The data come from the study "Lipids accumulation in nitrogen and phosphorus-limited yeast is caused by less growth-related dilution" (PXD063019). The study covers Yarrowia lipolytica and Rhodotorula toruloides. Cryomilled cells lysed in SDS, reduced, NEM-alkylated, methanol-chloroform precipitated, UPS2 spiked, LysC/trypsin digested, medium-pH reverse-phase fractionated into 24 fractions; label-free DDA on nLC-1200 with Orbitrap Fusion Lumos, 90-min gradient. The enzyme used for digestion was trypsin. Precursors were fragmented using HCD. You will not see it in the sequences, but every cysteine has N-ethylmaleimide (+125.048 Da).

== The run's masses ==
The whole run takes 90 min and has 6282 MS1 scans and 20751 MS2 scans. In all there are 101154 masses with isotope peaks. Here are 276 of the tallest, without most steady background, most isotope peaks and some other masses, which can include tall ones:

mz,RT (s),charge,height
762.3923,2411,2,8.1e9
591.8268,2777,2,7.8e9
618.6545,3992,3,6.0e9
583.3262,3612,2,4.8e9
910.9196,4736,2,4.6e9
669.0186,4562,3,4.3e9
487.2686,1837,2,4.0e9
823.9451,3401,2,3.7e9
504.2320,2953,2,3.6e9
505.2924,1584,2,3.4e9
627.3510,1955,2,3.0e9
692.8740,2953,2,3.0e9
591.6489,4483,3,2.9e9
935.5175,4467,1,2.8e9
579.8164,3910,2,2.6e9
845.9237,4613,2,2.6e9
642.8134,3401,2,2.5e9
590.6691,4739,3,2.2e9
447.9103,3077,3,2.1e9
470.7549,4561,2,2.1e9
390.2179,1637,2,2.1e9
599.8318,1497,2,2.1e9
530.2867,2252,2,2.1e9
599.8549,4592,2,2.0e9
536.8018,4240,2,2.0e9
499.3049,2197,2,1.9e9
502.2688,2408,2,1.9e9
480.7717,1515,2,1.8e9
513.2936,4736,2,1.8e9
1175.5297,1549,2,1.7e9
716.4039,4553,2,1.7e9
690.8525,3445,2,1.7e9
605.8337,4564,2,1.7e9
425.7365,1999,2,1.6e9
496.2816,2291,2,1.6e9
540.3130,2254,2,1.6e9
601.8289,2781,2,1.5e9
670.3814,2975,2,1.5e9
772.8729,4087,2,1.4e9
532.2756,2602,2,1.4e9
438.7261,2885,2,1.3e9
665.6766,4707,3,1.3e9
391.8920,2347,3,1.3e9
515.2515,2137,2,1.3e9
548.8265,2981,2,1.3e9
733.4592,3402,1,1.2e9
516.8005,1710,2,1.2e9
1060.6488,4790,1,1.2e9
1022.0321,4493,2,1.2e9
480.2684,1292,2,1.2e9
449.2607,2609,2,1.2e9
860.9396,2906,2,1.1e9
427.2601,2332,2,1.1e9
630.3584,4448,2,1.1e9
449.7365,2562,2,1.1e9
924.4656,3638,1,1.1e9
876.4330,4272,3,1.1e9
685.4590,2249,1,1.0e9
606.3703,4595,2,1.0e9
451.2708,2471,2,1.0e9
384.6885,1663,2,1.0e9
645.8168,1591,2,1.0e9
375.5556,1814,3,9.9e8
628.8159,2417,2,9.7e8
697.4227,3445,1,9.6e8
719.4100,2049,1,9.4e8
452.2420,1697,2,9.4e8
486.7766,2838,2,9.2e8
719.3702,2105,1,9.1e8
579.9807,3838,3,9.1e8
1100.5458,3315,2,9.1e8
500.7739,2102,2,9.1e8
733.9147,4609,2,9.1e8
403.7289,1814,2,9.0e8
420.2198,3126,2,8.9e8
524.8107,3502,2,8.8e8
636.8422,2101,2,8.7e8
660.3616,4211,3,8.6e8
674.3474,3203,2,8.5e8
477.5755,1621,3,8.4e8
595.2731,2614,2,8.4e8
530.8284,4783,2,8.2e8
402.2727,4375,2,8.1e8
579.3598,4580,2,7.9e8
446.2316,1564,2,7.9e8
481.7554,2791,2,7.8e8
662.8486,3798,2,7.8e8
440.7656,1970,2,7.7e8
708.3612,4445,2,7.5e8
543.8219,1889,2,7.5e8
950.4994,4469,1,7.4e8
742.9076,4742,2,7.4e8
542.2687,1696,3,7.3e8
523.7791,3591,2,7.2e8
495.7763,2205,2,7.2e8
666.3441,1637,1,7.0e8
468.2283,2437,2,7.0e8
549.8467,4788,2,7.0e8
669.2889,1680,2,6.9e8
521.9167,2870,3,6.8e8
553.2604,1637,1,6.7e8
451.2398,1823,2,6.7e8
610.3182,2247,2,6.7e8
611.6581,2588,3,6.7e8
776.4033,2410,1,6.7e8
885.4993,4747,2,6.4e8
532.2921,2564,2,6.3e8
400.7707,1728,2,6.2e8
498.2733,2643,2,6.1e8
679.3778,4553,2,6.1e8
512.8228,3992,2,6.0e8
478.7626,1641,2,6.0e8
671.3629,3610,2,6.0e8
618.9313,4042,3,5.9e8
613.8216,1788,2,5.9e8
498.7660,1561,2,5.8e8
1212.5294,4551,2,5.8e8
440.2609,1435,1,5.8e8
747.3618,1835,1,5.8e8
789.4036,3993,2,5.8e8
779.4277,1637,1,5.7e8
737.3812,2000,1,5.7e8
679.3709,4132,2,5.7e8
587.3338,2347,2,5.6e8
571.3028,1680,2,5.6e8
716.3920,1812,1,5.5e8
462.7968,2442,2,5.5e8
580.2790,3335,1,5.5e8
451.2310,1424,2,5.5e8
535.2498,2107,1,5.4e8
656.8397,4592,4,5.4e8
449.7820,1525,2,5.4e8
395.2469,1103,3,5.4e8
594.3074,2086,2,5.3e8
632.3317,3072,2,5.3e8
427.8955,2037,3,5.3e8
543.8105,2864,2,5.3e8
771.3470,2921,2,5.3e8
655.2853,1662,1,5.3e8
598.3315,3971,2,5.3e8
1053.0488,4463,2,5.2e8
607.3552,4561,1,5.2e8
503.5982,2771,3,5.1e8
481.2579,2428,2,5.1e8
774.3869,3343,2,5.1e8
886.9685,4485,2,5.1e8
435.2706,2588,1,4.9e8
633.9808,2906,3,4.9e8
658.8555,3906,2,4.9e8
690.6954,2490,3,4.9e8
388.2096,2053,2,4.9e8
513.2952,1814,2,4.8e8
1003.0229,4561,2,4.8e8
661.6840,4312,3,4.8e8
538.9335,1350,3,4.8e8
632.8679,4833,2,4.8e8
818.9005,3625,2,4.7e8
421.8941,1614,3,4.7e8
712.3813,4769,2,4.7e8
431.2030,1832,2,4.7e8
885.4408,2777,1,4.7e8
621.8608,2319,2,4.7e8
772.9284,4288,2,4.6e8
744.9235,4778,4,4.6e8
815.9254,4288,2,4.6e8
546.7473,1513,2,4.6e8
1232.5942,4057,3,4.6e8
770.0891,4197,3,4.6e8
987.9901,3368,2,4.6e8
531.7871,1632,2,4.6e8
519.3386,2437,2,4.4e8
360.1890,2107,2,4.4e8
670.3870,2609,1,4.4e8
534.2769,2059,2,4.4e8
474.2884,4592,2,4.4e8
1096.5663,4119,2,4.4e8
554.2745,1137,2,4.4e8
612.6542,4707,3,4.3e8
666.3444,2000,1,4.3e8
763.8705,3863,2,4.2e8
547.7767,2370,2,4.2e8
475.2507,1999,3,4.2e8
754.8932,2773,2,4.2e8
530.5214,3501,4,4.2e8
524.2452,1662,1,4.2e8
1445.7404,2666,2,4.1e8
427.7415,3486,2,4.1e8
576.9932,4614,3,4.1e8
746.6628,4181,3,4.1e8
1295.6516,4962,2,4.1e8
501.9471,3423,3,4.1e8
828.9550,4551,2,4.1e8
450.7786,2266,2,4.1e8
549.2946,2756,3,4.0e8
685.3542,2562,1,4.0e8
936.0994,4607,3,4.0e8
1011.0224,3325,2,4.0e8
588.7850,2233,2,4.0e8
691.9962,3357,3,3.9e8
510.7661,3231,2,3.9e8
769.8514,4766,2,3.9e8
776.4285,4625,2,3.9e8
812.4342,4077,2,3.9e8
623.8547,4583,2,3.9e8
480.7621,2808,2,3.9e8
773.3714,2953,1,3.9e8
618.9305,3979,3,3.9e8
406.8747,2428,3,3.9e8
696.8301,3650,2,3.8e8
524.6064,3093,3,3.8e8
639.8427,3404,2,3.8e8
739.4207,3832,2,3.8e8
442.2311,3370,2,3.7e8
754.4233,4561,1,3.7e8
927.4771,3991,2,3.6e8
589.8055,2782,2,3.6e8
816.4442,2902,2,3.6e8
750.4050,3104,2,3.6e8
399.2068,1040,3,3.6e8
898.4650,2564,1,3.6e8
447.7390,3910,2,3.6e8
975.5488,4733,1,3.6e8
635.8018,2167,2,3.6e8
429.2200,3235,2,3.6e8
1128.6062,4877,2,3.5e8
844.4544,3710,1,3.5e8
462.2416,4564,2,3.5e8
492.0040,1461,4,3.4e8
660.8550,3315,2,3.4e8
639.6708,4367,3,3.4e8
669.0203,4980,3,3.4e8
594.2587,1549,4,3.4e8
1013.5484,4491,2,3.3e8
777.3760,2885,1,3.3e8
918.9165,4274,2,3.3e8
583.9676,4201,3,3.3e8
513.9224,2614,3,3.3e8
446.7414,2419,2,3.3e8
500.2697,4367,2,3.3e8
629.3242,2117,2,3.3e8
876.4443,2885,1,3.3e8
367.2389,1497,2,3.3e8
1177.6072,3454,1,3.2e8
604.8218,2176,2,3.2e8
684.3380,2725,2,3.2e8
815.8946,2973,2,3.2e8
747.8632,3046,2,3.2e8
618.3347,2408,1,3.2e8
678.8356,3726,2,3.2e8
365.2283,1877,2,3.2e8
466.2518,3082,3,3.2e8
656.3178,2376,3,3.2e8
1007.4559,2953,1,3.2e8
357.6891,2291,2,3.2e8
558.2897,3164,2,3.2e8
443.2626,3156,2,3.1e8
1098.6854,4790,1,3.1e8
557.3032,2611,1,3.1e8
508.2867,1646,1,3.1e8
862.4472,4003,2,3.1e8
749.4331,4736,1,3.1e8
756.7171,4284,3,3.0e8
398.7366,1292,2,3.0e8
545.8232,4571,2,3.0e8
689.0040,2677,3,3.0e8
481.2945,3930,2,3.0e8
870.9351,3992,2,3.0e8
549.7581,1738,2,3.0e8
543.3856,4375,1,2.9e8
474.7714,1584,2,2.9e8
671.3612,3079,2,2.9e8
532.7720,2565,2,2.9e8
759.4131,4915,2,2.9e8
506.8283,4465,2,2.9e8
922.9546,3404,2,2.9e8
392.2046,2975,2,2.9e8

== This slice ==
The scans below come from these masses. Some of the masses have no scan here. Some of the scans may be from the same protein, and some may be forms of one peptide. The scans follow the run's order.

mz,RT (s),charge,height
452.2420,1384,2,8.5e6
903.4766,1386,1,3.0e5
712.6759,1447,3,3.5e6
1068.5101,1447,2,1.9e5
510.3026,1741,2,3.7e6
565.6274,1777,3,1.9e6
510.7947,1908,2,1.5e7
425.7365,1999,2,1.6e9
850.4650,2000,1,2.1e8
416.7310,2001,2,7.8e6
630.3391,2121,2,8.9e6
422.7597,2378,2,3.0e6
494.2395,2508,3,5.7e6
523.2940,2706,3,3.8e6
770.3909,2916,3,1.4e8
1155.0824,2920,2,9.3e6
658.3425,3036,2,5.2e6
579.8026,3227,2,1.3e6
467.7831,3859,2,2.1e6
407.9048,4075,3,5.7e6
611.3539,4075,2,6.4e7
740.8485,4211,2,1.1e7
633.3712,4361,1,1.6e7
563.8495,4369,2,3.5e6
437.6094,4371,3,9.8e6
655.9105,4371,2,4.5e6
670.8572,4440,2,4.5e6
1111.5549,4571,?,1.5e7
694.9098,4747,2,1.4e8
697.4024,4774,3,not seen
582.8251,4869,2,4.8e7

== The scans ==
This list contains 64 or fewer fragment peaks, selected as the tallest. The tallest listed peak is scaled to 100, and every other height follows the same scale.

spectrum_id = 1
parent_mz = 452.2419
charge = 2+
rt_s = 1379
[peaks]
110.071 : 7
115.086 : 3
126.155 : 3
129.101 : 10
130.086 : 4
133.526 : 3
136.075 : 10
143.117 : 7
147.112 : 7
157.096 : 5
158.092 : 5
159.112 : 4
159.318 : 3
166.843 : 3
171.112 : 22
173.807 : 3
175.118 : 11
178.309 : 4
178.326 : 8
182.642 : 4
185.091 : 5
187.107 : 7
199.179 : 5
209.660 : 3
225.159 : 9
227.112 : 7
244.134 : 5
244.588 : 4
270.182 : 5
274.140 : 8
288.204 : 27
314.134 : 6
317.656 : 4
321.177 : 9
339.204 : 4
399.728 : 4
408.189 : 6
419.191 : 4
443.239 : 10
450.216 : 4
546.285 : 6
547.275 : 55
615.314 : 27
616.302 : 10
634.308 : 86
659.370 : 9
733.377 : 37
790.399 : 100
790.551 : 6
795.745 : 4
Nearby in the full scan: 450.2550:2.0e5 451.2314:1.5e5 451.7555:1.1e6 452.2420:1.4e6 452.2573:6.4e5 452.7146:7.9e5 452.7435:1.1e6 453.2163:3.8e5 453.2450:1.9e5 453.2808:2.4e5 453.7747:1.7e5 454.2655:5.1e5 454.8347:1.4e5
Best candidate: LGVSPESSK
Match confidence: very strong
Protein: Proteophosphoglycan ppg4 (FGENESH: predicted gene_8.38, A0A0K3CI75)
Peak labels:
147.112: y1 +K
321.177: y3 +SS
450.216: y4 +E
547.275: y5 +P
274.140: y5^2
634.308: y6 +S
317.656: y6^2
733.377: y7 +V
790.399: y8 +G
171.112: b2 +LG
270.182: b3 +V
129.101: y1-H2O
130.086: y1-NH3
616.302: y6-H2O
339.204: b4-H2O
143.117: a2
443.239: p-H2O^2
157.096: internal GV
159.112: internal VS-CO
185.091: internal SP
187.107: internal VS
314.134: internal SPE

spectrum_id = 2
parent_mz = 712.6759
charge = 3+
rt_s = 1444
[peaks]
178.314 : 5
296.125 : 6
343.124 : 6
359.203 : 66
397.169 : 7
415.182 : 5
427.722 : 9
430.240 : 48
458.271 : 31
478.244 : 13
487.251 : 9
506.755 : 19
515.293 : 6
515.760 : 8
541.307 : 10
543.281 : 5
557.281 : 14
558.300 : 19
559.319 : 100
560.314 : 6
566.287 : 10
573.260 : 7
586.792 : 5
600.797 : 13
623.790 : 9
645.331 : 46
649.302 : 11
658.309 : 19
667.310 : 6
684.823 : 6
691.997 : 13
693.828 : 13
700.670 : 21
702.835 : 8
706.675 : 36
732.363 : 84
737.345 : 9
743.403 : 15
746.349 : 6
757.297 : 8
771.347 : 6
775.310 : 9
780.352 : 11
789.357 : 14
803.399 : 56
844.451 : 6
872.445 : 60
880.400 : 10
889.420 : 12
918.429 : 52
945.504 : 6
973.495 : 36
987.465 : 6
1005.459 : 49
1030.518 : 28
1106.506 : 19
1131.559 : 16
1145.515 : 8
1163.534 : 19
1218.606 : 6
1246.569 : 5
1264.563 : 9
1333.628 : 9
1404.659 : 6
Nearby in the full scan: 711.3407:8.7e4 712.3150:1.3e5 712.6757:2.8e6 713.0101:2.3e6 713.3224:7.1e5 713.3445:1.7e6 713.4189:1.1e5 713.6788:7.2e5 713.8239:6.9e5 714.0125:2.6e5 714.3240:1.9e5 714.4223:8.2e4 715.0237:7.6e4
Best candidate: RSTITPSETGTSDASSQAPSR
Match confidence: very strong
Protein: Uncharacterized protein (FGENESH: predicted gene_7.368, A0A0K3CHK7)
Peak labels:
359.203: y3 +PSR
430.240: y4 +A
558.300: y5 +Q
645.331: y6 +S
732.363: y7 +S
803.399: y8 +A
918.429: y9 +D
1005.459: y10 +S
1106.506: y11 +T
1163.534: y12 +G
1264.563: y13 +T
789.357: y16^2 +PSE
458.271: b4
559.319: b5 +T
743.403: b7 +PS
872.445: b8 +E
973.495: b9 +T
487.251: b9^2
1030.518: b10 +G
515.760: b10^2
1131.559: b11 +T
566.287: b11^2
1218.606: b12 +S
1333.628: b13 +D
667.310: b13^2
1404.659: b14 +A
702.835: b14^2
746.349: b15^2 +S
889.420: b18^2 +SQA
1145.515: y12-H2O
573.260: y12-H2O^2
1246.569: y13-H2O
623.790: y13-H2O^2
780.352: y16-H2O^2
541.307: b5-H2O
427.722: b8-H2O^2
478.244: b9-H2O^2
506.755: b10-H2O^2
557.281: b11-H2O^2
600.797: b12-H2O^2
658.309: b13-H2O^2
693.828: b14-H2O^2
737.345: b15-H2O^2
880.400: b18-H2O^2
844.451: a8
945.504: a9
706.675: p-H2O^3
415.182: internal TPSE

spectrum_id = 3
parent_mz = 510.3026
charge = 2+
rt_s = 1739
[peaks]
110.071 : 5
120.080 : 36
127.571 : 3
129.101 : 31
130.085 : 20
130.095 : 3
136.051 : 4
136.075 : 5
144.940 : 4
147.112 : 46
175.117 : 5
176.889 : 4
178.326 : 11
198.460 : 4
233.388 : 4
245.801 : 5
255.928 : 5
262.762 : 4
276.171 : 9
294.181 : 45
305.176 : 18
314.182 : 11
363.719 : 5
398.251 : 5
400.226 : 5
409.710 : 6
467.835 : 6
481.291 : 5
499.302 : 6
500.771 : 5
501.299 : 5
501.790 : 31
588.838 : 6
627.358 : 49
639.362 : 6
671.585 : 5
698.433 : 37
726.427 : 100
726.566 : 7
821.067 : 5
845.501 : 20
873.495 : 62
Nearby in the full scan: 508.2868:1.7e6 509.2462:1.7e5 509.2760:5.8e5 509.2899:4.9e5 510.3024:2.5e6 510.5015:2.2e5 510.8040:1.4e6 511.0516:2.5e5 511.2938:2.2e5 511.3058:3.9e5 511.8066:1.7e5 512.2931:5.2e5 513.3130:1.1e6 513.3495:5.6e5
Best candidate: RLQTQVFK
Match confidence: strong
Protein: 40S ribosomal protein S9 (AAT19DRAFT_10737, A0A2S9ZZM3)
Peak labels:
147.112: y1 +K
294.181: y2 +F
398.251: b3 +RLQ
499.302: b4 +T
627.358: b5 +Q
314.182: b5^2
726.427: b6 +V
363.719: b6^2
873.495: b7 +F
129.101: y1-H2O
130.085: y1-NH3
276.171: y2-H2O
481.291: b4-H2O
305.176: b5-H2O^2
698.433: a6
845.501: a7
501.299: p-H2O^2
501.790: p-NH3^2
120.080: imm. F

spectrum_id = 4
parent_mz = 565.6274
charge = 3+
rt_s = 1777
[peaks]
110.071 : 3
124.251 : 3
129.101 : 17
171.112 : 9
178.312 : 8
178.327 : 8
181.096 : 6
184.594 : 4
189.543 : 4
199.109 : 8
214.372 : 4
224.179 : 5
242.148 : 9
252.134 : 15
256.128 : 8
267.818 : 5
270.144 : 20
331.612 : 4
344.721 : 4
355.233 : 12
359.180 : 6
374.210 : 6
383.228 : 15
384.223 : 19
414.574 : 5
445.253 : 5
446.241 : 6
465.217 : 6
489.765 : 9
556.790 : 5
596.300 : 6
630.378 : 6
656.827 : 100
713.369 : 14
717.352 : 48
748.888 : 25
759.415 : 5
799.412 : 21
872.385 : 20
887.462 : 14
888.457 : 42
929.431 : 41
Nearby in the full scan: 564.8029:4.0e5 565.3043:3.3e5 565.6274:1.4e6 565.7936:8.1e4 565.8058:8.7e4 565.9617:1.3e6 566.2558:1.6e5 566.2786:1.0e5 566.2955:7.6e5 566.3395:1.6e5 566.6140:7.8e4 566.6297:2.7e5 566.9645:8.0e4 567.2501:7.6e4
Best candidate: PTALPSAKPDPSSPSSR
Match confidence: strong
Protein: Proteophosphoglycan ppg4 (FGENESH: predicted gene_8.38, A0A0K3CI75)
Peak labels:
717.352: y7
359.180: y7^2
929.431: y9 +PD
465.217: y9^2
656.827: y13^2
713.369: y14^2 +L
748.888: y15^2 +A
799.412: y16^2 +T
199.109: b2 +PT
270.144: b3 +A
383.228: b4 +L
489.765: b10^2
181.096: b2-H2O
252.134: b3-H2O
171.112: a2
242.148: a3
355.233: a4
256.128: internal PSA
384.223: internal PSAK
596.300: internal PSAKPD

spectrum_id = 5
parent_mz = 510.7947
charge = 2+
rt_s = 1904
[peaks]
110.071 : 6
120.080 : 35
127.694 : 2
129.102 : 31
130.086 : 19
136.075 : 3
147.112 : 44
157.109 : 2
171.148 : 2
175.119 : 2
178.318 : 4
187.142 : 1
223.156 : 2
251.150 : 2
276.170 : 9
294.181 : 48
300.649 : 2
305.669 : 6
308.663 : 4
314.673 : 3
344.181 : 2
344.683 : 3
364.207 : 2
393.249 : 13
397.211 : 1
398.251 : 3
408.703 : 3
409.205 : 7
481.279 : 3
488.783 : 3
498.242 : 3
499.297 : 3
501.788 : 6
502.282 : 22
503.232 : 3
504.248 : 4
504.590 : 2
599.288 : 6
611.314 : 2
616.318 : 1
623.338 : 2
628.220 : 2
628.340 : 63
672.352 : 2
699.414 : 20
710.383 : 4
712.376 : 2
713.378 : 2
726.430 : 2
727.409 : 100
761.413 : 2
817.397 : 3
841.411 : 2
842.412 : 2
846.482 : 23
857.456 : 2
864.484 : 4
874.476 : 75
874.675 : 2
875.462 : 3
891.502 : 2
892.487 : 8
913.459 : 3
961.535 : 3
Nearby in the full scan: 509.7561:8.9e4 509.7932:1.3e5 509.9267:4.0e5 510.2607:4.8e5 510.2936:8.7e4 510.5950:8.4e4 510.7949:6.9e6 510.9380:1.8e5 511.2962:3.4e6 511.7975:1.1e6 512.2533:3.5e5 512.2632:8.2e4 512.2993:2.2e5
Relative to scan 3, the neutral mass is about 0.98 Da heavier. The peaks in common include scan 3's b3, b4, y1 and y2. Moved by the same mass, divided by the ion's charge: scan 3's b5 to 628.340, b5^2 to 314.673, b6 to 727.409, b6^2 to 364.207, b7 to 874.476.
Best candidate: RLQTQ[+0.9840]VFK
Match confidence: very strong
Protein: 40S ribosomal protein S9 (AAT19DRAFT_10737, A0A2S9ZZM3)
Peak labels:
147.112: y1 +K
294.181: y2 +F
393.249: y3 +V
623.338: y5 +TQ[+0.9840]
864.484: y7 +LQ
398.251: b3 +RLQ
499.297: b4 +T
628.340: b5 +Q[+0.9840]
314.673: b5^2
727.409: b6 +V
364.207: b6^2
874.476: b7 +F
129.102: y1-H2O
130.086: y1-NH3
276.170: y2-H2O
611.314: b5-NH3
305.669: b5-H2O^2
710.383: b6-NH3
857.456: b7-NH3
699.414: a6
846.482: a7
501.788: p-H2O^2
502.282: p-NH3^2
120.080: imm. F

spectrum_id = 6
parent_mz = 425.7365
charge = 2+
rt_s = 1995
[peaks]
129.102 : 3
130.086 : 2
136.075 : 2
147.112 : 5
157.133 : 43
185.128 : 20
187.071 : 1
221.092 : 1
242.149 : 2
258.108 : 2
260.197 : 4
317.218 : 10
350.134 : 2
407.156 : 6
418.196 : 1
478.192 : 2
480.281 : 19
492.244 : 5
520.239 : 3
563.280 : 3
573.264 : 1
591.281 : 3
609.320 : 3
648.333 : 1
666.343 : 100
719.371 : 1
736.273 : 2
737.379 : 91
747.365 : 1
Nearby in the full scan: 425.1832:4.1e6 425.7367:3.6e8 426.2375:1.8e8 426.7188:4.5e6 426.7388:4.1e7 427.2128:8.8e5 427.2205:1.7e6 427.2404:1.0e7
Best candidate: LAGEYGLK
Match confidence: very strong
Protein: 40S ribosomal protein S9 (AAT19DRAFT_10737, A0A2S9ZZM3)
Peak labels:
147.112: y1 +K
260.197: y2 +L
317.218: y3 +G
480.281: y4 +Y
609.320: y5 +E
666.343: y6 +G
737.379: y7 +A
185.128: b2 +LA
242.149: b3 +G
591.281: b6 +EYG
129.102: y1-H2O
130.086: y1-NH3
648.333: y6-H2O
719.371: y7-H2O
573.264: b6-H2O
157.133: a2
563.280: a6
187.071: internal GE
221.092: internal YG
258.108: internal AGE
350.134: internal GEY
407.156: internal GEYG
136.075: imm. Y

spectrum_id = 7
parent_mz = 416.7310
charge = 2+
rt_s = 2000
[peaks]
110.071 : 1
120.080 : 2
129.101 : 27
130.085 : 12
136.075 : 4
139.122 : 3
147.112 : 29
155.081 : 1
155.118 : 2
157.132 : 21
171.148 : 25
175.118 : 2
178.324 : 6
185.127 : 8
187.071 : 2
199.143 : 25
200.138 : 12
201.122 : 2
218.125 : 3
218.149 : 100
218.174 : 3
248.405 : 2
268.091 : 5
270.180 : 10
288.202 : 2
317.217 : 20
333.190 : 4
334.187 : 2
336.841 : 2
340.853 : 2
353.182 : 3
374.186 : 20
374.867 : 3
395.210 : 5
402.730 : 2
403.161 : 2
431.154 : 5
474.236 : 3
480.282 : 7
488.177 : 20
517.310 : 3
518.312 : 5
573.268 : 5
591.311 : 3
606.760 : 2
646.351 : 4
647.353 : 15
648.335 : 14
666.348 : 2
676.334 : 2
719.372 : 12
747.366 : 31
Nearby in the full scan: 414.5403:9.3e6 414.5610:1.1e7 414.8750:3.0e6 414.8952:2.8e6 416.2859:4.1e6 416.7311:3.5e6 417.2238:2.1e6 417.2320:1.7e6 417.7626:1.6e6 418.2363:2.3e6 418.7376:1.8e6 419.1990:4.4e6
Against scan 6, the neutral mass is about 18.01 Da lighter. Recurring here: that scan's b2, y1, y3 and y4. Moved by the same mass: scan 6's b6 to 573.268, y5 to 591.311, y6 to 648.335, y7 to 719.372.
Best candidate: LAGE[-18.0106]YGLK
Match confidence: strong
Protein: 40S ribosomal protein S9 (AAT19DRAFT_10737, A0A2S9ZZM3)
Peak labels:
147.112: y1 +K
317.217: y3 +GL
480.282: y4 +Y
591.311: y5 +E[-18.0106]
648.335: y6 +G
719.372: y7 +A
185.127: b2 +LA
353.182: b4 +GE[-18.0106]
573.268: b6 +YG
129.101: y1-H2O
130.085: y1-NH3
157.132: a2
403.161: internal AGE[-18.0106]Y
136.075: imm. Y

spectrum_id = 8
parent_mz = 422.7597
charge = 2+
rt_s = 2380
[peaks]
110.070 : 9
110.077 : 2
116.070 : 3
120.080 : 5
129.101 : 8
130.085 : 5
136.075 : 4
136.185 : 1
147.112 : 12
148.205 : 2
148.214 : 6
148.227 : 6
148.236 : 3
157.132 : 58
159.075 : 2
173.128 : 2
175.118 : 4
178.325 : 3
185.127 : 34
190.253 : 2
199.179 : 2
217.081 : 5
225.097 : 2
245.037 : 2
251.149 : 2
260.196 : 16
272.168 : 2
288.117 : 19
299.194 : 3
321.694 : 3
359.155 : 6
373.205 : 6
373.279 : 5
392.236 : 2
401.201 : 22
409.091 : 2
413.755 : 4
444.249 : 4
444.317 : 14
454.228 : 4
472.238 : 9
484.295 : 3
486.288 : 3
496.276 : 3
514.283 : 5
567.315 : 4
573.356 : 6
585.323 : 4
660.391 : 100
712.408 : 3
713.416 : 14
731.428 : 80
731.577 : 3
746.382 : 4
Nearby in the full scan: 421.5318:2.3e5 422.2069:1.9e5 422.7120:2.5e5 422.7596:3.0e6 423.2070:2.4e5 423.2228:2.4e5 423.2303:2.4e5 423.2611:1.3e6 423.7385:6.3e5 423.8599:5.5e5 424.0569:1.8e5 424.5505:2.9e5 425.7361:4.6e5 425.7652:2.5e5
Best candidate: LASEALIK
Match confidence: strong
Could also be: IASEALIK, very weak
Protein: Ribosomal protein (AAT19DRAFT_16003, A0A061AI54)
Peak labels (best match):
147.112: y1 +K
260.196: y2 +I
373.279: y3 +L
444.317: y4 +A
573.356: y5 +E
660.391: y6 +S
731.428: y7 +A
185.127: b2 +LA
401.201: b4 +SE
472.238: b5 +A
585.323: b6 +L
129.101: y1-H2O
130.085: y1-NH3
321.694: y6-H2O^2
713.416: y7-H2O
454.228: b5-H2O
567.315: b6-H2O
157.132: a2
373.205: a4
413.755: p-H2O^2
159.075: internal AS
217.081: internal SE
288.117: internal ASE
359.155: internal ASEA

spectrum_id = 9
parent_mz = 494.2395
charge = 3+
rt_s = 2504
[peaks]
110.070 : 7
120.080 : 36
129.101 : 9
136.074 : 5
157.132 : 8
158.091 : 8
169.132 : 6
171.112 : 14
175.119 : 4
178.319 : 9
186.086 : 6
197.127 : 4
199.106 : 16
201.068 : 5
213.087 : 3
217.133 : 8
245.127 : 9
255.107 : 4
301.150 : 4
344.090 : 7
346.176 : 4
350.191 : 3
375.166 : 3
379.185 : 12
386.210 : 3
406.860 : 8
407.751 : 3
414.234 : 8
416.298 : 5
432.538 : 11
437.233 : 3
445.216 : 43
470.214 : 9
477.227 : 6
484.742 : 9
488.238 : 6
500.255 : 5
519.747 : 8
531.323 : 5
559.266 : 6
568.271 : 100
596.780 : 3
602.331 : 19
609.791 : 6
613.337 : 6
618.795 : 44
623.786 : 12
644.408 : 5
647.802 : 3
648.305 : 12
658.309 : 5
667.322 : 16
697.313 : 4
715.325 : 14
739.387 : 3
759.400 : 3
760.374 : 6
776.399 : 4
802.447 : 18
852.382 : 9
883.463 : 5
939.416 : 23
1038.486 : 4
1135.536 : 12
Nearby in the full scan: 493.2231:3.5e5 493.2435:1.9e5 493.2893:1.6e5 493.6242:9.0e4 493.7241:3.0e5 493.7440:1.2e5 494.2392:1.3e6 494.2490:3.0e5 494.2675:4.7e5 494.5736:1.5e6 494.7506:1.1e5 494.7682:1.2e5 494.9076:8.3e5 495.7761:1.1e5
Best candidate: FPTPVSHGEDLGN[-17.0265]K
Match confidence: moderate
Protein: Ribosomal protein (AAT19DRAFT_16003, A0A061AI54), if the peptide is right
Peak labels:
301.150: y3 +GN[-17.0265]K
414.234: y4 +L
658.309: y6 +ED
715.325: y7 +G
852.382: y8 +H
939.416: y9 +S
470.214: y9^2
1038.486: y10 +V
519.747: y10^2
1135.536: y11 +P
568.271: y11^2
379.185: y11^3
618.795: y12^2 +T
667.322: y13^2 +P
445.216: y13^3
245.127: b2 +FP
346.176: b3 +T
129.101: y1-H2O
199.106: y4-NH3^2
697.313: y7-H2O
559.266: y11-H2O^2
609.791: y12-H2O^2
217.133: a2
488.238: p-H2O^3
169.132: internal PV-CO
171.112: internal LG
197.127: internal PV
110.070: imm. H
120.080: imm. F

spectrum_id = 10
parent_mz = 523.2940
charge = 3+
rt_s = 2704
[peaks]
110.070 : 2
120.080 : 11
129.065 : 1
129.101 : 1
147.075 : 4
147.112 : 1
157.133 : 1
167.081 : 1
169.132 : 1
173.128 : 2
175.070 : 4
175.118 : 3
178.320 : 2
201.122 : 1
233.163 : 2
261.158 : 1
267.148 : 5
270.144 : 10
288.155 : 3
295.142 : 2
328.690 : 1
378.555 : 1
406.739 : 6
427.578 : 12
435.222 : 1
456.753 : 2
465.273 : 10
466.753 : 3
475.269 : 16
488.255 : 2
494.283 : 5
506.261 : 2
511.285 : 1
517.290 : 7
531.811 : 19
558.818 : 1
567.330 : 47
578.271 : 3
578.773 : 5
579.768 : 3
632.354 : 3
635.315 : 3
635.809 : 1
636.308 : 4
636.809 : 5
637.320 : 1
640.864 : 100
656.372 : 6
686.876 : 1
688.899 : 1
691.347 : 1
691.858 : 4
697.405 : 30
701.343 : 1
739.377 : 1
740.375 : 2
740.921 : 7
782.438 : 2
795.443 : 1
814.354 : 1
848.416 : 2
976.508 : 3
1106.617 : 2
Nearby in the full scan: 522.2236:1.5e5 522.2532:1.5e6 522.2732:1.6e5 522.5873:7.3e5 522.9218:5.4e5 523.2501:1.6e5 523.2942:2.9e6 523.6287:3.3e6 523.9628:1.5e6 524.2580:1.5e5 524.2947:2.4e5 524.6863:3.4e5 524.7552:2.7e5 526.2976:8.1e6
Best candidate: SSIFAIHRPIAAER
Match confidence: very strong
Protein: Sterol 3-beta-glucosyltransferase (FGENESH: predicted gene_5.64, A0A0K3CCL0)
Peak labels:
175.118: y1 +R
656.372: y6
328.690: y6^2
406.739: y7^2 +R
475.269: y8^2 +H
531.811: y9^2 +I
567.330: y10^2 +A
640.864: y11^2 +F
427.578: y11^3
697.405: y12^2 +I
465.273: y12^3
740.921: y13^2 +S
494.283: y13^3
175.070: b2 +SS
288.155: b3 +I
435.222: b4 +F
506.261: b5 +A
456.753: b8^2 +IHR
795.443: y7-NH3
466.753: y8-NH3^2
558.818: y10-NH3^2
632.354: y11-NH3^2
688.899: y12-NH3^2
270.144: b3-H2O
488.255: b5-H2O
147.075: a2
517.290: p-H2O^3
173.128: internal SI-CO
201.122: internal SI
233.163: internal IF-CO
261.158: internal IF
110.070: imm. H
120.080: imm. F

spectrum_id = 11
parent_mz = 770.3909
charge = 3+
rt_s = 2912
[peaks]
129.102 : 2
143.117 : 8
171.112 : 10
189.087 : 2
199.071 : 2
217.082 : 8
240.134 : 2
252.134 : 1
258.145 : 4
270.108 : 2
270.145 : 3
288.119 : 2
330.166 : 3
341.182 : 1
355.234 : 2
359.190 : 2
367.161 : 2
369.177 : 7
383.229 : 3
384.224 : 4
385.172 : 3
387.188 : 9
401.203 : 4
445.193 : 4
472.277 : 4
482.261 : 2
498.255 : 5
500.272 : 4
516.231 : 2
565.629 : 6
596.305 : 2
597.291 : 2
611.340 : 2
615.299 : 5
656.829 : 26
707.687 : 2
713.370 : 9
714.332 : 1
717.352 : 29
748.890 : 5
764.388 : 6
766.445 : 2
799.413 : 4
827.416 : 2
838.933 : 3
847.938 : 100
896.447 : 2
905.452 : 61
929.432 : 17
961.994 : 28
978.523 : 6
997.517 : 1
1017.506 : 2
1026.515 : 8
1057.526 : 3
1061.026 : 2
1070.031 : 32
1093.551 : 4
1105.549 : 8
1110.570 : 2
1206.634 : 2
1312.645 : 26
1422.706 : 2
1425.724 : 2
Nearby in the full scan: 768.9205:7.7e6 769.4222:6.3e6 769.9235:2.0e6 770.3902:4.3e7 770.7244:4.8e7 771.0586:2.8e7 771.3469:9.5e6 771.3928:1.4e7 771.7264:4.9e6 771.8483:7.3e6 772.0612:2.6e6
Compared with scan 4, the neutral mass is about 614.29 Da heavier. The peaks in common include scan 4's y7, y9, y13^2, y14^2, y15^2 and y16^2. Moved by the same mass: scan 4's b4 to 997.517 (b10 here).
Best candidate: VASEIDPTALPSAKPDPSSPSSR
Match confidence: very strong
Protein: Proteophosphoglycan ppg4 (FGENESH: predicted gene_8.38, A0A0K3CI75)
Peak labels:
717.352: y7
929.432: y9 +PD
1057.526: y10 +K
1312.645: y13 +PSA
656.829: y13^2
1425.724: y14 +L
713.370: y14^2
748.890: y15^2 +A
799.413: y16^2 +T
847.938: y17^2 +P
905.452: y18^2 +D
961.994: y19^2 +I
1026.515: y20^2 +E
1070.031: y21^2 +S
1105.549: y22^2 +A
171.112: b2 +VA
258.145: b3 +S
387.188: b4 +E
500.272: b5 +I
615.299: b6 +D
997.517: b10
838.933: y17-H2O^2
896.447: y18-H2O^2
1017.506: y20-H2O^2
1061.026: y21-H2O^2
240.134: b3-H2O
369.177: b4-H2O
482.261: b5-H2O
597.291: b6-H2O
143.117: a2
359.190: a4
472.277: a5
764.388: p-H2O^3
189.087: internal SE-CO
199.071: internal SE-H2O
217.082: internal SE
252.134: internal PTA-H2O
270.108: internal ASE-H2O
270.145: internal PTA
288.119: internal ASE
330.166: internal SEI
341.182: internal KPD
383.229: internal PTAL
384.224: internal PSAK
385.172: internal DPTA
401.203: internal ASEI
445.193: internal SEID
596.305: internal PSAKPD

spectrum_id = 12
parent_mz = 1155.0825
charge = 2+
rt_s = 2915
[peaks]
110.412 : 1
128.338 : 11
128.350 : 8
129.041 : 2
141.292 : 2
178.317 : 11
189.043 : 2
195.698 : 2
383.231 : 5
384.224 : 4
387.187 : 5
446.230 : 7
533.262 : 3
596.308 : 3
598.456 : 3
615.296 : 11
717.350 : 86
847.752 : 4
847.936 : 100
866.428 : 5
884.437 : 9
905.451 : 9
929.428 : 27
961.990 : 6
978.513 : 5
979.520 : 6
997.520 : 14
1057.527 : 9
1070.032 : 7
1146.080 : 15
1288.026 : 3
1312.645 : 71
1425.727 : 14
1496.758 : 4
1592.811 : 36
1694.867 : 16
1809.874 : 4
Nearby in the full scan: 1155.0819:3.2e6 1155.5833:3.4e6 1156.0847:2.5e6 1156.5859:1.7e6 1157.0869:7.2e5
Same neutral mass as scan 11, at another charge and at about the same time. Shared peaks include that scan's y9, y10, y13, y14, y17^2, y18^2, y19^2 and y21^2.
Best candidate: VASEIDPTALPSAKPDPSSPSSR
Match confidence: very strong
Protein: Proteophosphoglycan ppg4 (FGENESH: predicted gene_8.38, A0A0K3CI75)
Peak labels:
446.230: y4
533.262: y5 +S
717.350: y7 +PS
929.428: y9 +PD
1057.527: y10 +K
1312.645: y13 +PSA
1425.727: y14 +L
1496.758: y15 +A
1694.867: y17 +PT
847.936: y17^2
905.451: y18^2 +D
961.990: y19^2 +I
1070.032: y21^2 +SE
387.187: b4
615.296: b6 +ID
884.437: b9 +PTA
997.520: b10 +L
1592.811: b16
866.428: b9-H2O
1146.080: p-H2O^2
384.224: internal PSAK

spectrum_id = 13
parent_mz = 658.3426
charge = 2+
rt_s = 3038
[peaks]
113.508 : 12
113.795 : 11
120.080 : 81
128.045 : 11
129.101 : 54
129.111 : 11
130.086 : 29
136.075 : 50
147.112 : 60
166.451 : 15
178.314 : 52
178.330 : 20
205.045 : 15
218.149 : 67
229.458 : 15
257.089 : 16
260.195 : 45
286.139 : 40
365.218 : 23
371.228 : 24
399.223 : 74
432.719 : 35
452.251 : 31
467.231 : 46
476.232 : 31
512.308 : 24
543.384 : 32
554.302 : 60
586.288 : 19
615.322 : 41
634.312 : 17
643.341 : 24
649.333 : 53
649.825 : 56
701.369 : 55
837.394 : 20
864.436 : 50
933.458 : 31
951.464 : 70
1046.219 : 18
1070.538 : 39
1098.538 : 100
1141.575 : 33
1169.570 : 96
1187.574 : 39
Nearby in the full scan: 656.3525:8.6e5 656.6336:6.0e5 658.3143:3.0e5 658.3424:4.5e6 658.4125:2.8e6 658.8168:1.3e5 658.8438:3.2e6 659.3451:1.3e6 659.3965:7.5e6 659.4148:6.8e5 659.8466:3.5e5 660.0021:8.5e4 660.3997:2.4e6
Best candidate: RSPNVFYSFAK
Match confidence: very strong
Protein: DHS-like NAD/FAD-binding domain-containing protein (AAT19DRAFT_16240, A0A2T0A638)
Peak labels:
147.112: y1 +K
218.149: y2 +A
365.218: y3 +F
452.251: y4 +S
615.322: y5 +Y
554.302: b5
701.369: b6 +F
864.436: b7 +Y
432.719: b7^2
951.464: b8 +S
476.232: b8^2
1098.538: b9 +F
1169.570: b10 +A
129.101: y1-H2O
130.086: y1-NH3
1141.575: y10-H2O
933.458: b8-H2O
467.231: b8-H2O^2
129.111: a1
1070.538: a9
649.333: p-H2O^2
649.825: p-NH3^2
120.080: imm. F
136.075: imm. Y

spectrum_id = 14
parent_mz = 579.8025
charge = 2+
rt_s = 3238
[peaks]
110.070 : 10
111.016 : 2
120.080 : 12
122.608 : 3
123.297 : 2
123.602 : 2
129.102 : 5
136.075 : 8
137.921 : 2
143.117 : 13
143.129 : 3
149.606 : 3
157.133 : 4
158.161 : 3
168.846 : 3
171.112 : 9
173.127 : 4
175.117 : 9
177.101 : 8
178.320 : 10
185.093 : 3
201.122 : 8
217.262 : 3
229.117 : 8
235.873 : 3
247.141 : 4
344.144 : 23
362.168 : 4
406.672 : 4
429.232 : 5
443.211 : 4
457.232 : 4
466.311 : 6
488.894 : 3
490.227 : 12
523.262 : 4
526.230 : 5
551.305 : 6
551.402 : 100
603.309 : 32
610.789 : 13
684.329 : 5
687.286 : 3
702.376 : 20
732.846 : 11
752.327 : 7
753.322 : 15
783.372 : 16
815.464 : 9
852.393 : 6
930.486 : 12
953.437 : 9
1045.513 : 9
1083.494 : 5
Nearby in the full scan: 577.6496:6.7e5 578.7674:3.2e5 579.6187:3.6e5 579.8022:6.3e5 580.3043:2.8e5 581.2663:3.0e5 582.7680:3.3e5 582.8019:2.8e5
Best candidate: LDDLVIEADR
Match confidence: very strong
Protein: BY PROTMAP: gi|472588551|gb|EMS26023.1| Zn(2)-C6 transcription factor [Rhodosporidium toruloides NP11] gi|647396340|emb|CDR38431.1| RHTO0S03e09450g1_1 [Rhodosporidium toruloides] (FGENESH: predicted gene_1.482, A0A0K3CBV3)
Peak labels:
175.117: y1 +R
490.227: y4 +EAD
603.309: y5 +I
702.376: y6 +V
815.464: y7 +L
930.486: y8 +D
1045.513: y9 +D
523.262: y9^2
229.117: b2 +LD
344.144: b3 +D
457.232: b4 +L
201.122: a2
429.232: a4
443.211: internal DDLV

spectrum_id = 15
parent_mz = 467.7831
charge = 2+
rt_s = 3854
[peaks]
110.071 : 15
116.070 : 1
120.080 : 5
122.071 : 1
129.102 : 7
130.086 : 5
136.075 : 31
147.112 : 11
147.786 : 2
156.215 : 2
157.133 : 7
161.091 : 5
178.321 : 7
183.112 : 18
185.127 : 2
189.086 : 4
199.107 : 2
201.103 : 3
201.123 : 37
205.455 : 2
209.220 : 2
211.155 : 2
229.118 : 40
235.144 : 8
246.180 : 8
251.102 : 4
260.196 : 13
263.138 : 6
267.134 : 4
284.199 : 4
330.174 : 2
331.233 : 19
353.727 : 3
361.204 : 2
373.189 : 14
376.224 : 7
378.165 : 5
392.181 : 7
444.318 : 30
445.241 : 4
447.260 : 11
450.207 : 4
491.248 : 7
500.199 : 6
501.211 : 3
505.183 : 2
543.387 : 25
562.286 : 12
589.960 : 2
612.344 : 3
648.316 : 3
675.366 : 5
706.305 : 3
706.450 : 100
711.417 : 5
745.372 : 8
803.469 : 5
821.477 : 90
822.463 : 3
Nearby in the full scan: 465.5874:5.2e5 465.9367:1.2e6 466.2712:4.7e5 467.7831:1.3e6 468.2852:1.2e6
Best candidate: LDYVLALK
Match confidence: very strong
Protein: 40S ribosomal protein S9 (AAT19DRAFT_10737, A0A2S9ZZM3)
Peak labels:
147.112: y1 +K
260.196: y2 +L
331.233: y3 +A
444.318: y4 +L
543.387: y5 +V
706.450: y6 +Y
353.727: y6^2
821.477: y7 +D
229.118: b2 +LD
392.181: b3 +Y
491.248: b4 +V
675.366: b6 +LA
129.102: y1-H2O
130.086: y1-NH3
803.469: y7-H2O
201.123: a2
157.133: internal LA-CO
185.127: internal LA
235.144: internal YV-CO
263.138: internal YV
284.199: internal VLA
376.224: internal YVL
378.165: internal DYV
447.260: internal YVLA
136.075: imm. Y

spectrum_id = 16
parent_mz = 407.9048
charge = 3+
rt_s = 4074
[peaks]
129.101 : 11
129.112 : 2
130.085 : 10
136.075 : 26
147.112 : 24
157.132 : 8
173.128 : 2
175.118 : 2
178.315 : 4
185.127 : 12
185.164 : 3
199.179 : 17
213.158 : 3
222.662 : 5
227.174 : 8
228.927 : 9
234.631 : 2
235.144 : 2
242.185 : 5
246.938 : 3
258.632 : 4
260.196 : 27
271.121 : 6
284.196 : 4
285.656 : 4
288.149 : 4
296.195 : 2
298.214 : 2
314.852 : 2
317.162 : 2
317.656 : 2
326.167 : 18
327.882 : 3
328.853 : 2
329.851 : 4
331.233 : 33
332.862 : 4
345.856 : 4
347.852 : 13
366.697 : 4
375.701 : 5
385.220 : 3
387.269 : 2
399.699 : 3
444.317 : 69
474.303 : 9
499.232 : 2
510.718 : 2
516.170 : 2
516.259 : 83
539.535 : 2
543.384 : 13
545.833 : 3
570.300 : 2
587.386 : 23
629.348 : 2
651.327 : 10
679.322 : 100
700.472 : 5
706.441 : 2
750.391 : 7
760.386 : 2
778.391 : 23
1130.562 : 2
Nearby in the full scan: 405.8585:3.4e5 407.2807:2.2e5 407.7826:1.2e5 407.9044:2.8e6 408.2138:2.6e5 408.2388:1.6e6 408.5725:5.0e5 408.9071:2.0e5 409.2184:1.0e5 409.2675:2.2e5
Relative to scan 15, the neutral mass is about 287.14 Da heavier. Recurring here: scan 15's y1, y2, y3, y4, y5 and y6. Moved by the same mass: that scan's b2 to 516.259 (b4 here), b3 to 679.322 (b5 here), b4 to 778.391 (b6 here).
Best candidate: MRLDYVLALK
Match confidence: very strong
Protein: 40S ribosomal protein S9 (AAT19DRAFT_10737, A0A2S9ZZM3)
Peak labels:
147.112: y1 +K
260.196: y2 +L
331.233: y3 +A
444.317: y4 +L
222.662: y4^2
543.384: y5 +V
706.441: y6 +Y
545.833: y9^2 +RLD
288.149: b2 +MR
516.259: b4 +LD
258.632: b4^2
679.322: b5 +Y
778.391: b6 +V
129.101: y1-H2O
130.085: y1-NH3
242.185: y2-H2O
271.121: b2-NH3
499.232: b4-NH3
760.386: b6-H2O
651.327: a5
750.391: a6
157.132: internal LA-CO
185.127: internal LA
185.164: internal VL-CO
213.158: internal VL
284.196: internal VLA
298.214: internal LAL
385.220: internal RLD
129.112: imm. R
136.075: imm. Y

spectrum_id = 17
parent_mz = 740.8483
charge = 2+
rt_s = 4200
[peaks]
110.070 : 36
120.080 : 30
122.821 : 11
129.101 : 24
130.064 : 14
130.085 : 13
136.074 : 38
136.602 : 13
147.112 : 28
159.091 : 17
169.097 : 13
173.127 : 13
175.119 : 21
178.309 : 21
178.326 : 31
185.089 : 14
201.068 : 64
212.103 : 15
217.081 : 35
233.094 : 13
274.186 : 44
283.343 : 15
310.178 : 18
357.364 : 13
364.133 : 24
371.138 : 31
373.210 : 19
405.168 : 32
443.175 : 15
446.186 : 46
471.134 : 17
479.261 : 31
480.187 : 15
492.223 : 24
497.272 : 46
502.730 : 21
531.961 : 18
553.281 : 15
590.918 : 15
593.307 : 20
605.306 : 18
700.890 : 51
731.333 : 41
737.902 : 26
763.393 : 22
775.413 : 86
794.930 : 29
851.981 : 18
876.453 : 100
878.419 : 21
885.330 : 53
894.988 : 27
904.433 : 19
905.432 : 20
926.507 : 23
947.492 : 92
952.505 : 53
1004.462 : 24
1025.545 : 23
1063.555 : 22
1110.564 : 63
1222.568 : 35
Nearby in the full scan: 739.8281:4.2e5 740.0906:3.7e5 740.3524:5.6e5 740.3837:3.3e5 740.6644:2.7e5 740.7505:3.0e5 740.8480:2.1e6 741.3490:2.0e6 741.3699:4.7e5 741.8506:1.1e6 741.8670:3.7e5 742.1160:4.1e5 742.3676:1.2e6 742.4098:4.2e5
Best candidate: unassigned

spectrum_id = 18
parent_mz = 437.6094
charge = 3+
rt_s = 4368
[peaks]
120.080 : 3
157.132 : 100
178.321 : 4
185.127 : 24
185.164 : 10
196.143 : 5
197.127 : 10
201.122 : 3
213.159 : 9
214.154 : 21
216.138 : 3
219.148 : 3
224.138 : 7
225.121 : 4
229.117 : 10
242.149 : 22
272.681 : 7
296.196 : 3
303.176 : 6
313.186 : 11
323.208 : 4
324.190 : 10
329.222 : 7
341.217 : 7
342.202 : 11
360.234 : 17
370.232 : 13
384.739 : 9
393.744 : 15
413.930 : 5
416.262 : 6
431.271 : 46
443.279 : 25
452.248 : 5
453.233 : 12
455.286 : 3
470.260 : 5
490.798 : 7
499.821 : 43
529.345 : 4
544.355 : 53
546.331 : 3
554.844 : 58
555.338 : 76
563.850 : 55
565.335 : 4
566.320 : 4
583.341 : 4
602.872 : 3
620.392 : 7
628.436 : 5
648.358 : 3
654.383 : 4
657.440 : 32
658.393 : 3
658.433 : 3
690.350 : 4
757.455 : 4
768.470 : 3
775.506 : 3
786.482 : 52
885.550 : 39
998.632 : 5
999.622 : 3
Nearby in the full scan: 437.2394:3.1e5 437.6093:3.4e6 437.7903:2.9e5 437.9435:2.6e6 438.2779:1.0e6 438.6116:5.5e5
Best candidate: ALQLVEILAGRK
Match confidence: very strong
Protein: D-lactate dehydratase (FGENESH: predicted gene_1.512, A0A0K3CBY2)
Peak labels:
360.234: y3 +GRK
431.271: y4 +A
216.138: y4^2
544.355: y5 +L
272.681: y5^2
657.440: y6 +I
329.222: y6^2
786.482: y7 +E
393.744: y7^2
885.550: y8 +V
443.279: y8^2
998.632: y9 +L
499.821: y9^2
563.850: y10^2 +Q
620.392: y11^2 +L
413.930: y11^3
185.127: b2 +AL
313.186: b3 +Q
654.383: b6 +LVE
768.470: y7-H2O
384.739: y7-H2O^2
554.844: y10-H2O^2
555.338: y10-NH3^2
157.132: a2
185.164: internal LV-CO
201.122: internal VE-CO
213.159: internal LV
214.154: internal LQ-CO
229.117: internal VE
242.149: internal LQ
324.190: internal LVE-H2O
341.217: internal QLV
342.202: internal LVE
455.286: internal LVEI
470.260: internal QLVE

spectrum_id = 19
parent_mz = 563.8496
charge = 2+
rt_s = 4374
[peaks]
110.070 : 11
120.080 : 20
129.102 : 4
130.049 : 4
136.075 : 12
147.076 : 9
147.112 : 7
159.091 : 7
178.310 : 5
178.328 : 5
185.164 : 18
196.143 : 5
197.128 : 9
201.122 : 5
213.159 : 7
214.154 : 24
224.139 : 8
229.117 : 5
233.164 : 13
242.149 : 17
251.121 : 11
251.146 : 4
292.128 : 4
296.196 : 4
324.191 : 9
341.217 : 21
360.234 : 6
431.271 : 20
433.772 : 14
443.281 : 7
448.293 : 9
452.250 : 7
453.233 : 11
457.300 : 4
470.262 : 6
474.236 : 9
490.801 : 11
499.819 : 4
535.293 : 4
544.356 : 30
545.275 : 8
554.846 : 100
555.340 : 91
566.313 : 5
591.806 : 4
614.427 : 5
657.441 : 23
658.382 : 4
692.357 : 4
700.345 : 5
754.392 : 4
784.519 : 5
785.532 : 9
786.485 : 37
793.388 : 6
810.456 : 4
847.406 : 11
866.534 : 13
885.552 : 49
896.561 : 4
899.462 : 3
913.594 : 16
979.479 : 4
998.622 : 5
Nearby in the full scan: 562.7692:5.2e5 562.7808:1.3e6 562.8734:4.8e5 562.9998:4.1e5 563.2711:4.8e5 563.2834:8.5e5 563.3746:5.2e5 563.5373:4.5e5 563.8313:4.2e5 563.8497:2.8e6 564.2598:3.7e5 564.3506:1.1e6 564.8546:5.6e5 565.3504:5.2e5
Against scan 18, the neutral mass is about 184.12 Da lighter. The two peak together, so the shorter may have broken off the longer in the ion source. The peaks in common include scan 18's y4, y5, y6, y7, y8, y8^2, y9 and y9^2. Moved by the same mass: that scan's b6 to 470.262 (b4 here).
Best candidate: QLVEILAGRK
Match confidence: very strong
Protein: D-lactate dehydratase (FGENESH: predicted gene_1.512, A0A0K3CBY2)
Peak labels:
147.112: y1 +K
360.234: y3 +GR
431.271: y4 +A
544.356: y5 +L
657.441: y6 +I
786.485: y7 +E
885.552: y8 +V
443.281: y8^2
998.622: y9 +L
499.819: y9^2
242.149: b2 +QL
341.217: b3 +V
470.262: b4 +E
490.801: b9^2
129.102: y1-H2O
224.139: b2-H2O
324.191: b3-NH3
452.250: b4-H2O
453.233: b4-NH3
566.313: b5-NH3
214.154: a2
554.846: p-H2O^2
555.340: p-NH3^2
185.164: internal LV-CO
201.122: internal VE-CO
213.159: internal LV
229.117: internal VE

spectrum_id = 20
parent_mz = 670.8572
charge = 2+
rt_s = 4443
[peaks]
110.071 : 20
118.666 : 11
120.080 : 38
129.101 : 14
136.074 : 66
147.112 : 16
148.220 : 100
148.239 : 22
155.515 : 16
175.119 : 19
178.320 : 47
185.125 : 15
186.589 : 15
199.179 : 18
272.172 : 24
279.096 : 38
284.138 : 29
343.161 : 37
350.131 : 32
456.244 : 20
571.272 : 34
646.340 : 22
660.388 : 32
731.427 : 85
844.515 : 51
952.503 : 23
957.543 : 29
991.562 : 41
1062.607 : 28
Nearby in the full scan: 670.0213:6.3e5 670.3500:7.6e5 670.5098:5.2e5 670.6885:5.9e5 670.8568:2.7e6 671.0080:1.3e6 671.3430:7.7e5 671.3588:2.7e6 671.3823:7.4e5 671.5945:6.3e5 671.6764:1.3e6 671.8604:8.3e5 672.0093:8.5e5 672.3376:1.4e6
Against scan 8, the neutral mass is about 496.20 Da heavier. The peaks in common include scan 8's y1, y6 and y7.
Best candidate: YDAFLASEALIK
Match confidence: very strong
Protein: Ribosomal protein (AAT19DRAFT_16003, A0A061AI54)
Peak labels:
147.112: y1 +K
660.388: y6
731.427: y7 +A
844.515: y8 +L
991.562: y9 +F
1062.607: y10 +A
279.096: b2 +YD
350.131: b3 +A
129.101: y1-H2O
120.080: imm. F
136.074: imm. Y

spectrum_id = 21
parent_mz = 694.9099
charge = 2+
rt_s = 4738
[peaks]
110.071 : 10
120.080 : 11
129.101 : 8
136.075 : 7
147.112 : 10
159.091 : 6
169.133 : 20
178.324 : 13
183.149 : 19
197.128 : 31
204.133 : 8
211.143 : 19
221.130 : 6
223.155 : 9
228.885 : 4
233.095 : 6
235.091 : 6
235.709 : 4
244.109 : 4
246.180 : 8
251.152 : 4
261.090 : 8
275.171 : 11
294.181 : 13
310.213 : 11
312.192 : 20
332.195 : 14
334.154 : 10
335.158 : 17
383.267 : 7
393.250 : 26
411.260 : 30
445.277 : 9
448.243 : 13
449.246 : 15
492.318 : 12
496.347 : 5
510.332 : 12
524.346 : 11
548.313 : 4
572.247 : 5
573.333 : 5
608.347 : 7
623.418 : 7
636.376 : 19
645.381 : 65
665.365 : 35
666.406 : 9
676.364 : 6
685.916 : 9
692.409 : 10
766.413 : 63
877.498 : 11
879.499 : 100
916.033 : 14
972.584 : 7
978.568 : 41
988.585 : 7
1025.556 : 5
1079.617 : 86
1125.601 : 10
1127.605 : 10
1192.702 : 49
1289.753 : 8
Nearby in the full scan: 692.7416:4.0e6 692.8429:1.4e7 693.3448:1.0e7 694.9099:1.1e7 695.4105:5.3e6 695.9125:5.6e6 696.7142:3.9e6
Best candidate: VPLTVLTGYLGAGK
Match confidence: very strong
Protein: BY PROTMAP: gi|472581425|gb|EMS19164.1| COBW domain containing protein 2 [Rhodosporidium toruloides NP11] gi|647395387|emb|CDR36760.1| RHTO0S02e06502g1_1 [Rhodosporidium toruloides] (FGENESH: predicted gene_8.292, A0A0K3CN17)
Peak labels:
147.112: y1 +K
204.133: y2 +G
275.171: y3 +A
332.195: y4 +G
445.277: y5 +L
608.347: y6 +Y
665.365: y7 +G
766.413: y8 +T
879.499: y9 +L
978.568: y10 +V
1079.617: y11 +T
1192.702: y12 +L
1289.753: y13 +P
645.381: y13^2
197.128: b2 +VP
310.213: b3 +L
411.260: b4 +T
510.332: b5 +V
623.418: b6 +L
129.101: y1-H2O
636.376: y13-H2O^2
393.250: b4-H2O
492.318: b5-H2O
169.133: a2
383.267: a4
685.916: p-H2O^2
183.149: internal PL-CO
211.143: internal PL
294.181: internal PLT-H2O
312.192: internal PLT
524.346: internal PLTVL
136.075: imm. Y

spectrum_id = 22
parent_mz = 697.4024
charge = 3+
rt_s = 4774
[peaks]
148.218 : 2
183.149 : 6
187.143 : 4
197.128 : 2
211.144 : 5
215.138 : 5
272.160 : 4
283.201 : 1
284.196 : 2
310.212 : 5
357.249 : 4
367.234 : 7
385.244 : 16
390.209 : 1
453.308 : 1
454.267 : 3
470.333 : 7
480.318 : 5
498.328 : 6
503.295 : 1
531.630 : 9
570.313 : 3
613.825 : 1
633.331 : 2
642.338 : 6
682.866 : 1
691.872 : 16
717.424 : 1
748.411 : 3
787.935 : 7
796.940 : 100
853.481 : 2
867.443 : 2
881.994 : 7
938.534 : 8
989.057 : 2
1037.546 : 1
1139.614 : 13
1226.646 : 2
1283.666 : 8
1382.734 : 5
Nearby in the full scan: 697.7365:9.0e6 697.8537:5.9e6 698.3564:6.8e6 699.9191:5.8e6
Best candidate: ITLGIPIVGSPSTHTLLTNR
Match confidence: very strong
Protein: Alpha/Beta hydrolase fold (FGENESH: predicted gene_15.207, A0A0K3CRF1)
Peak labels:
390.209: y3 +TNR
503.295: y4 +L
717.424: y6 +TL
1139.614: y10
570.313: y10^2
1226.646: y11 +S
613.825: y11^2
1283.666: y12 +G
642.338: y12^2
1382.734: y13 +V
691.872: y13^2
748.411: y14^2 +I
796.940: y15^2 +P
853.481: y16^2 +I
881.994: y17^2 +G
938.534: y18^2 +L
989.057: y19^2 +T
215.138: b2 +IT
385.244: b4 +LG
498.328: b5 +I
633.331: y12-H2O^2
682.866: y13-H2O^2
787.935: y15-H2O^2
197.128: b2-H2O
310.212: b3-H2O
367.234: b4-H2O
480.318: b5-H2O
187.143: a2
357.249: a4
470.333: a5
183.149: internal IP-CO
211.144: internal IP
272.160: internal TLG
284.196: internal LGI
454.267: internal PIVGS

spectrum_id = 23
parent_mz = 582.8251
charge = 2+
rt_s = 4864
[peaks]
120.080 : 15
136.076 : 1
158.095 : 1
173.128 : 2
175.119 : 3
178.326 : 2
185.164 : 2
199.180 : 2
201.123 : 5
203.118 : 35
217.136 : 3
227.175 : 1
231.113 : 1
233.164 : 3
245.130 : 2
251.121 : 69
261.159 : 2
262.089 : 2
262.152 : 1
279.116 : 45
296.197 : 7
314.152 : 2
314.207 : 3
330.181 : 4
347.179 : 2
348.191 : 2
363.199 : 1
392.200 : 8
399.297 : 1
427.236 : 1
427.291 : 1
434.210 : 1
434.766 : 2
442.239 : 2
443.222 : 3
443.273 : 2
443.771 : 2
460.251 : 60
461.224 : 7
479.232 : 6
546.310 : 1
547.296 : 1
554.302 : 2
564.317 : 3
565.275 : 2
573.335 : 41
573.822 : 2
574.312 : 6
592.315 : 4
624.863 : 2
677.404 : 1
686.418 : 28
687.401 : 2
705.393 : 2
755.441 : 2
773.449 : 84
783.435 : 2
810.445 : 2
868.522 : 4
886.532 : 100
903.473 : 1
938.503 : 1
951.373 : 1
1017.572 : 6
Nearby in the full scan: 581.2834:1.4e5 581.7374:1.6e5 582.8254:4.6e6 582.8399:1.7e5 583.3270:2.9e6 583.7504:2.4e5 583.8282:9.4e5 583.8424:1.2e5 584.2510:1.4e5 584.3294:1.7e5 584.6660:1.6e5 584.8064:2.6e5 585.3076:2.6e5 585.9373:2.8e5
Best candidate: FMLSLLPTSR
Match confidence: very strong
Protein: Proteophosphoglycan ppg4 (FGENESH: predicted gene_8.38, A0A0K3CI75)
Peak labels:
175.119: y1 +R
262.152: y2 +S
363.199: y3 +T
460.251: y4 +P
573.335: y5 +L
686.418: y6 +L
773.449: y7 +S
886.532: y8 +L
443.771: y8^2
1017.572: y9 +M
279.116: b2 +FM
392.200: b3 +L
479.232: b4 +S
592.315: b5 +L
705.393: b6 +L
442.239: y4-H2O
443.222: y4-NH3
755.441: y7-H2O
868.522: y8-H2O
434.766: y8-H2O^2
461.224: b4-H2O
251.121: a2
564.317: a5
677.404: a6
573.822: p-H2O^2
574.312: p-NH3^2
173.128: internal LS-CO
199.180: internal LL-CO
201.123: internal LS
217.136: internal ML-CO
227.175: internal LL
245.130: internal ML
296.197: internal LSL-H2O
314.207: internal LSL
427.291: internal LSLL
120.080: imm. F

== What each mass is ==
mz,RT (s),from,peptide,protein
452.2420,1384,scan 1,LGVSPESSK,Proteophosphoglycan ppg4 (A0A0K3CI75)
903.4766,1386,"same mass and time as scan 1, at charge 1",LGVSPESSK,Proteophosphoglycan ppg4 (A0A0K3CI75)
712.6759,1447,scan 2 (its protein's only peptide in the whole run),RSTITPSETGTSDASSQAPSR,Uncharacterized protein (A0A0K3CHK7) (rests on one peptide)
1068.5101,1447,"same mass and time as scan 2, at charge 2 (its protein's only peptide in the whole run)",RSTITPSETGTSDASSQAPSR,Uncharacterized protein (A0A0K3CHK7) (rests on one peptide)
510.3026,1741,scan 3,RLQTQVFK,40S ribosomal protein S9 (A0A2S9ZZM3)
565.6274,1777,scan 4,PTALPSAKPDPSSPSSR,Proteophosphoglycan ppg4 (A0A0K3CI75)
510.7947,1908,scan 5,RLQTQ[+0.9840]VFK,40S ribosomal protein S9 (A0A2S9ZZM3)
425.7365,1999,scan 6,LAGEYGLK,40S ribosomal protein S9 (A0A2S9ZZM3)
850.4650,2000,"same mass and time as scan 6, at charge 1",LAGEYGLK,40S ribosomal protein S9 (A0A2S9ZZM3)
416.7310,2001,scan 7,LAGE[-18.0106]YGLK,40S ribosomal protein S9 (A0A2S9ZZM3)
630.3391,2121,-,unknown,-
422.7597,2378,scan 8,LASEALIK,Ribosomal protein (A0A061AI54)
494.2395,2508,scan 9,FPTPVSHGEDLGN[-17.0265]K (uncertain),"Ribosomal protein (A0A061AI54), if the peptide is right"
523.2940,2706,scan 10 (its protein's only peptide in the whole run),SSIFAIHRPIAAER,Sterol 3-beta-glucosyltransferase (A0A0K3CCL0) (rests on one peptide)
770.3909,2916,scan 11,VASEIDPTALPSAKPDPSSPSSR,Proteophosphoglycan ppg4 (A0A0K3CI75)
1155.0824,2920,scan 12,VASEIDPTALPSAKPDPSSPSSR,Proteophosphoglycan ppg4 (A0A0K3CI75)
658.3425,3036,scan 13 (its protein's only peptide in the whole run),RSPNVFYSFAK,DHS-like NAD/FAD-binding domain-containing protein (A0A2T0A638) (rests on one peptide)
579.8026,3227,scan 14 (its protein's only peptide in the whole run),LDDLVIEADR,BY PROTMAP: gi|472588551|gb|EMS26023.1| Zn(2)-C6 transcription factor [Rhodosporidium toruloides NP11] gi|647396340|emb|CDR38431.1| RHTO0S03e09450g1_1 [Rhodosporidium toruloides] (A0A0K3CBV3) (rests on one peptide)
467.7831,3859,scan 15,LDYVLALK,40S ribosomal protein S9 (A0A2S9ZZM3)
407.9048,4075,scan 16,MRLDYVLALK,40S ribosomal protein S9 (A0A2S9ZZM3)
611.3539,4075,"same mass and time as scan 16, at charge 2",MRLDYVLALK,40S ribosomal protein S9 (A0A2S9ZZM3)
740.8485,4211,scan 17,unknown,-
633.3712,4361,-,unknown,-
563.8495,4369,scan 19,QLVEILAGRK,D-lactate dehydratase (A0A0K3CBY2)
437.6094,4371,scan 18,ALQLVEILAGRK,D-lactate dehydratase (A0A0K3CBY2)
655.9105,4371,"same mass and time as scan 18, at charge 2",ALQLVEILAGRK,D-lactate dehydratase (A0A0K3CBY2)
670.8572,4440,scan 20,YDAFLASEALIK,Ribosomal protein (A0A061AI54)
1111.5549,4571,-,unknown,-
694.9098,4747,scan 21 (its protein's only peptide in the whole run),VPLTVLTGYLGAGK,BY PROTMAP: gi|472581425|gb|EMS19164.1| COBW domain containing protein 2 [Rhodosporidium toruloides NP11] gi|647395387|emb|CDR36760.1| RHTO0S02e06502g1_1 [Rhodosporidium toruloides] (A0A0K3CN17) (rests on one peptide)
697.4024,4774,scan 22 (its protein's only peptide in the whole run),ITLGIPIVGSPSTHTLLTNR,Alpha/Beta hydrolase fold (A0A0K3CRF1) (rests on one peptide)
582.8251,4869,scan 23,FMLSLLPTSR,Proteophosphoglycan ppg4 (A0A0K3CI75)

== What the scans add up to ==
- Scans 1, 4, 11, 12 and 23: 4 peptides of Proteophosphoglycan ppg4 (FGENESH: predicted gene_8.38, A0A0K3CI75). These scans cover residues 419-441, 754-762 and 823-832 of its 933 residues.
- Scans 3, 5, 6, 7, 15 and 16: 4 peptides of 40S ribosomal protein S9 (AAT19DRAFT_10737, A0A2S9ZZM3). These scans cover residues 30-37, 91-100 and 108-115 of its 195 residues.
- Scans 8 and 20: 2 peptides of Ribosomal protein (AAT19DRAFT_16003, A0A061AI54). These scans cover residues 109-120 of its 219 residues. Scan 9 may belong here too.
- Scans 18 and 19: 2 peptides of D-lactate dehydratase (FGENESH: predicted gene_1.512, A0A0K3CBY2). These scans cover residues 440-451 of its 462 residues.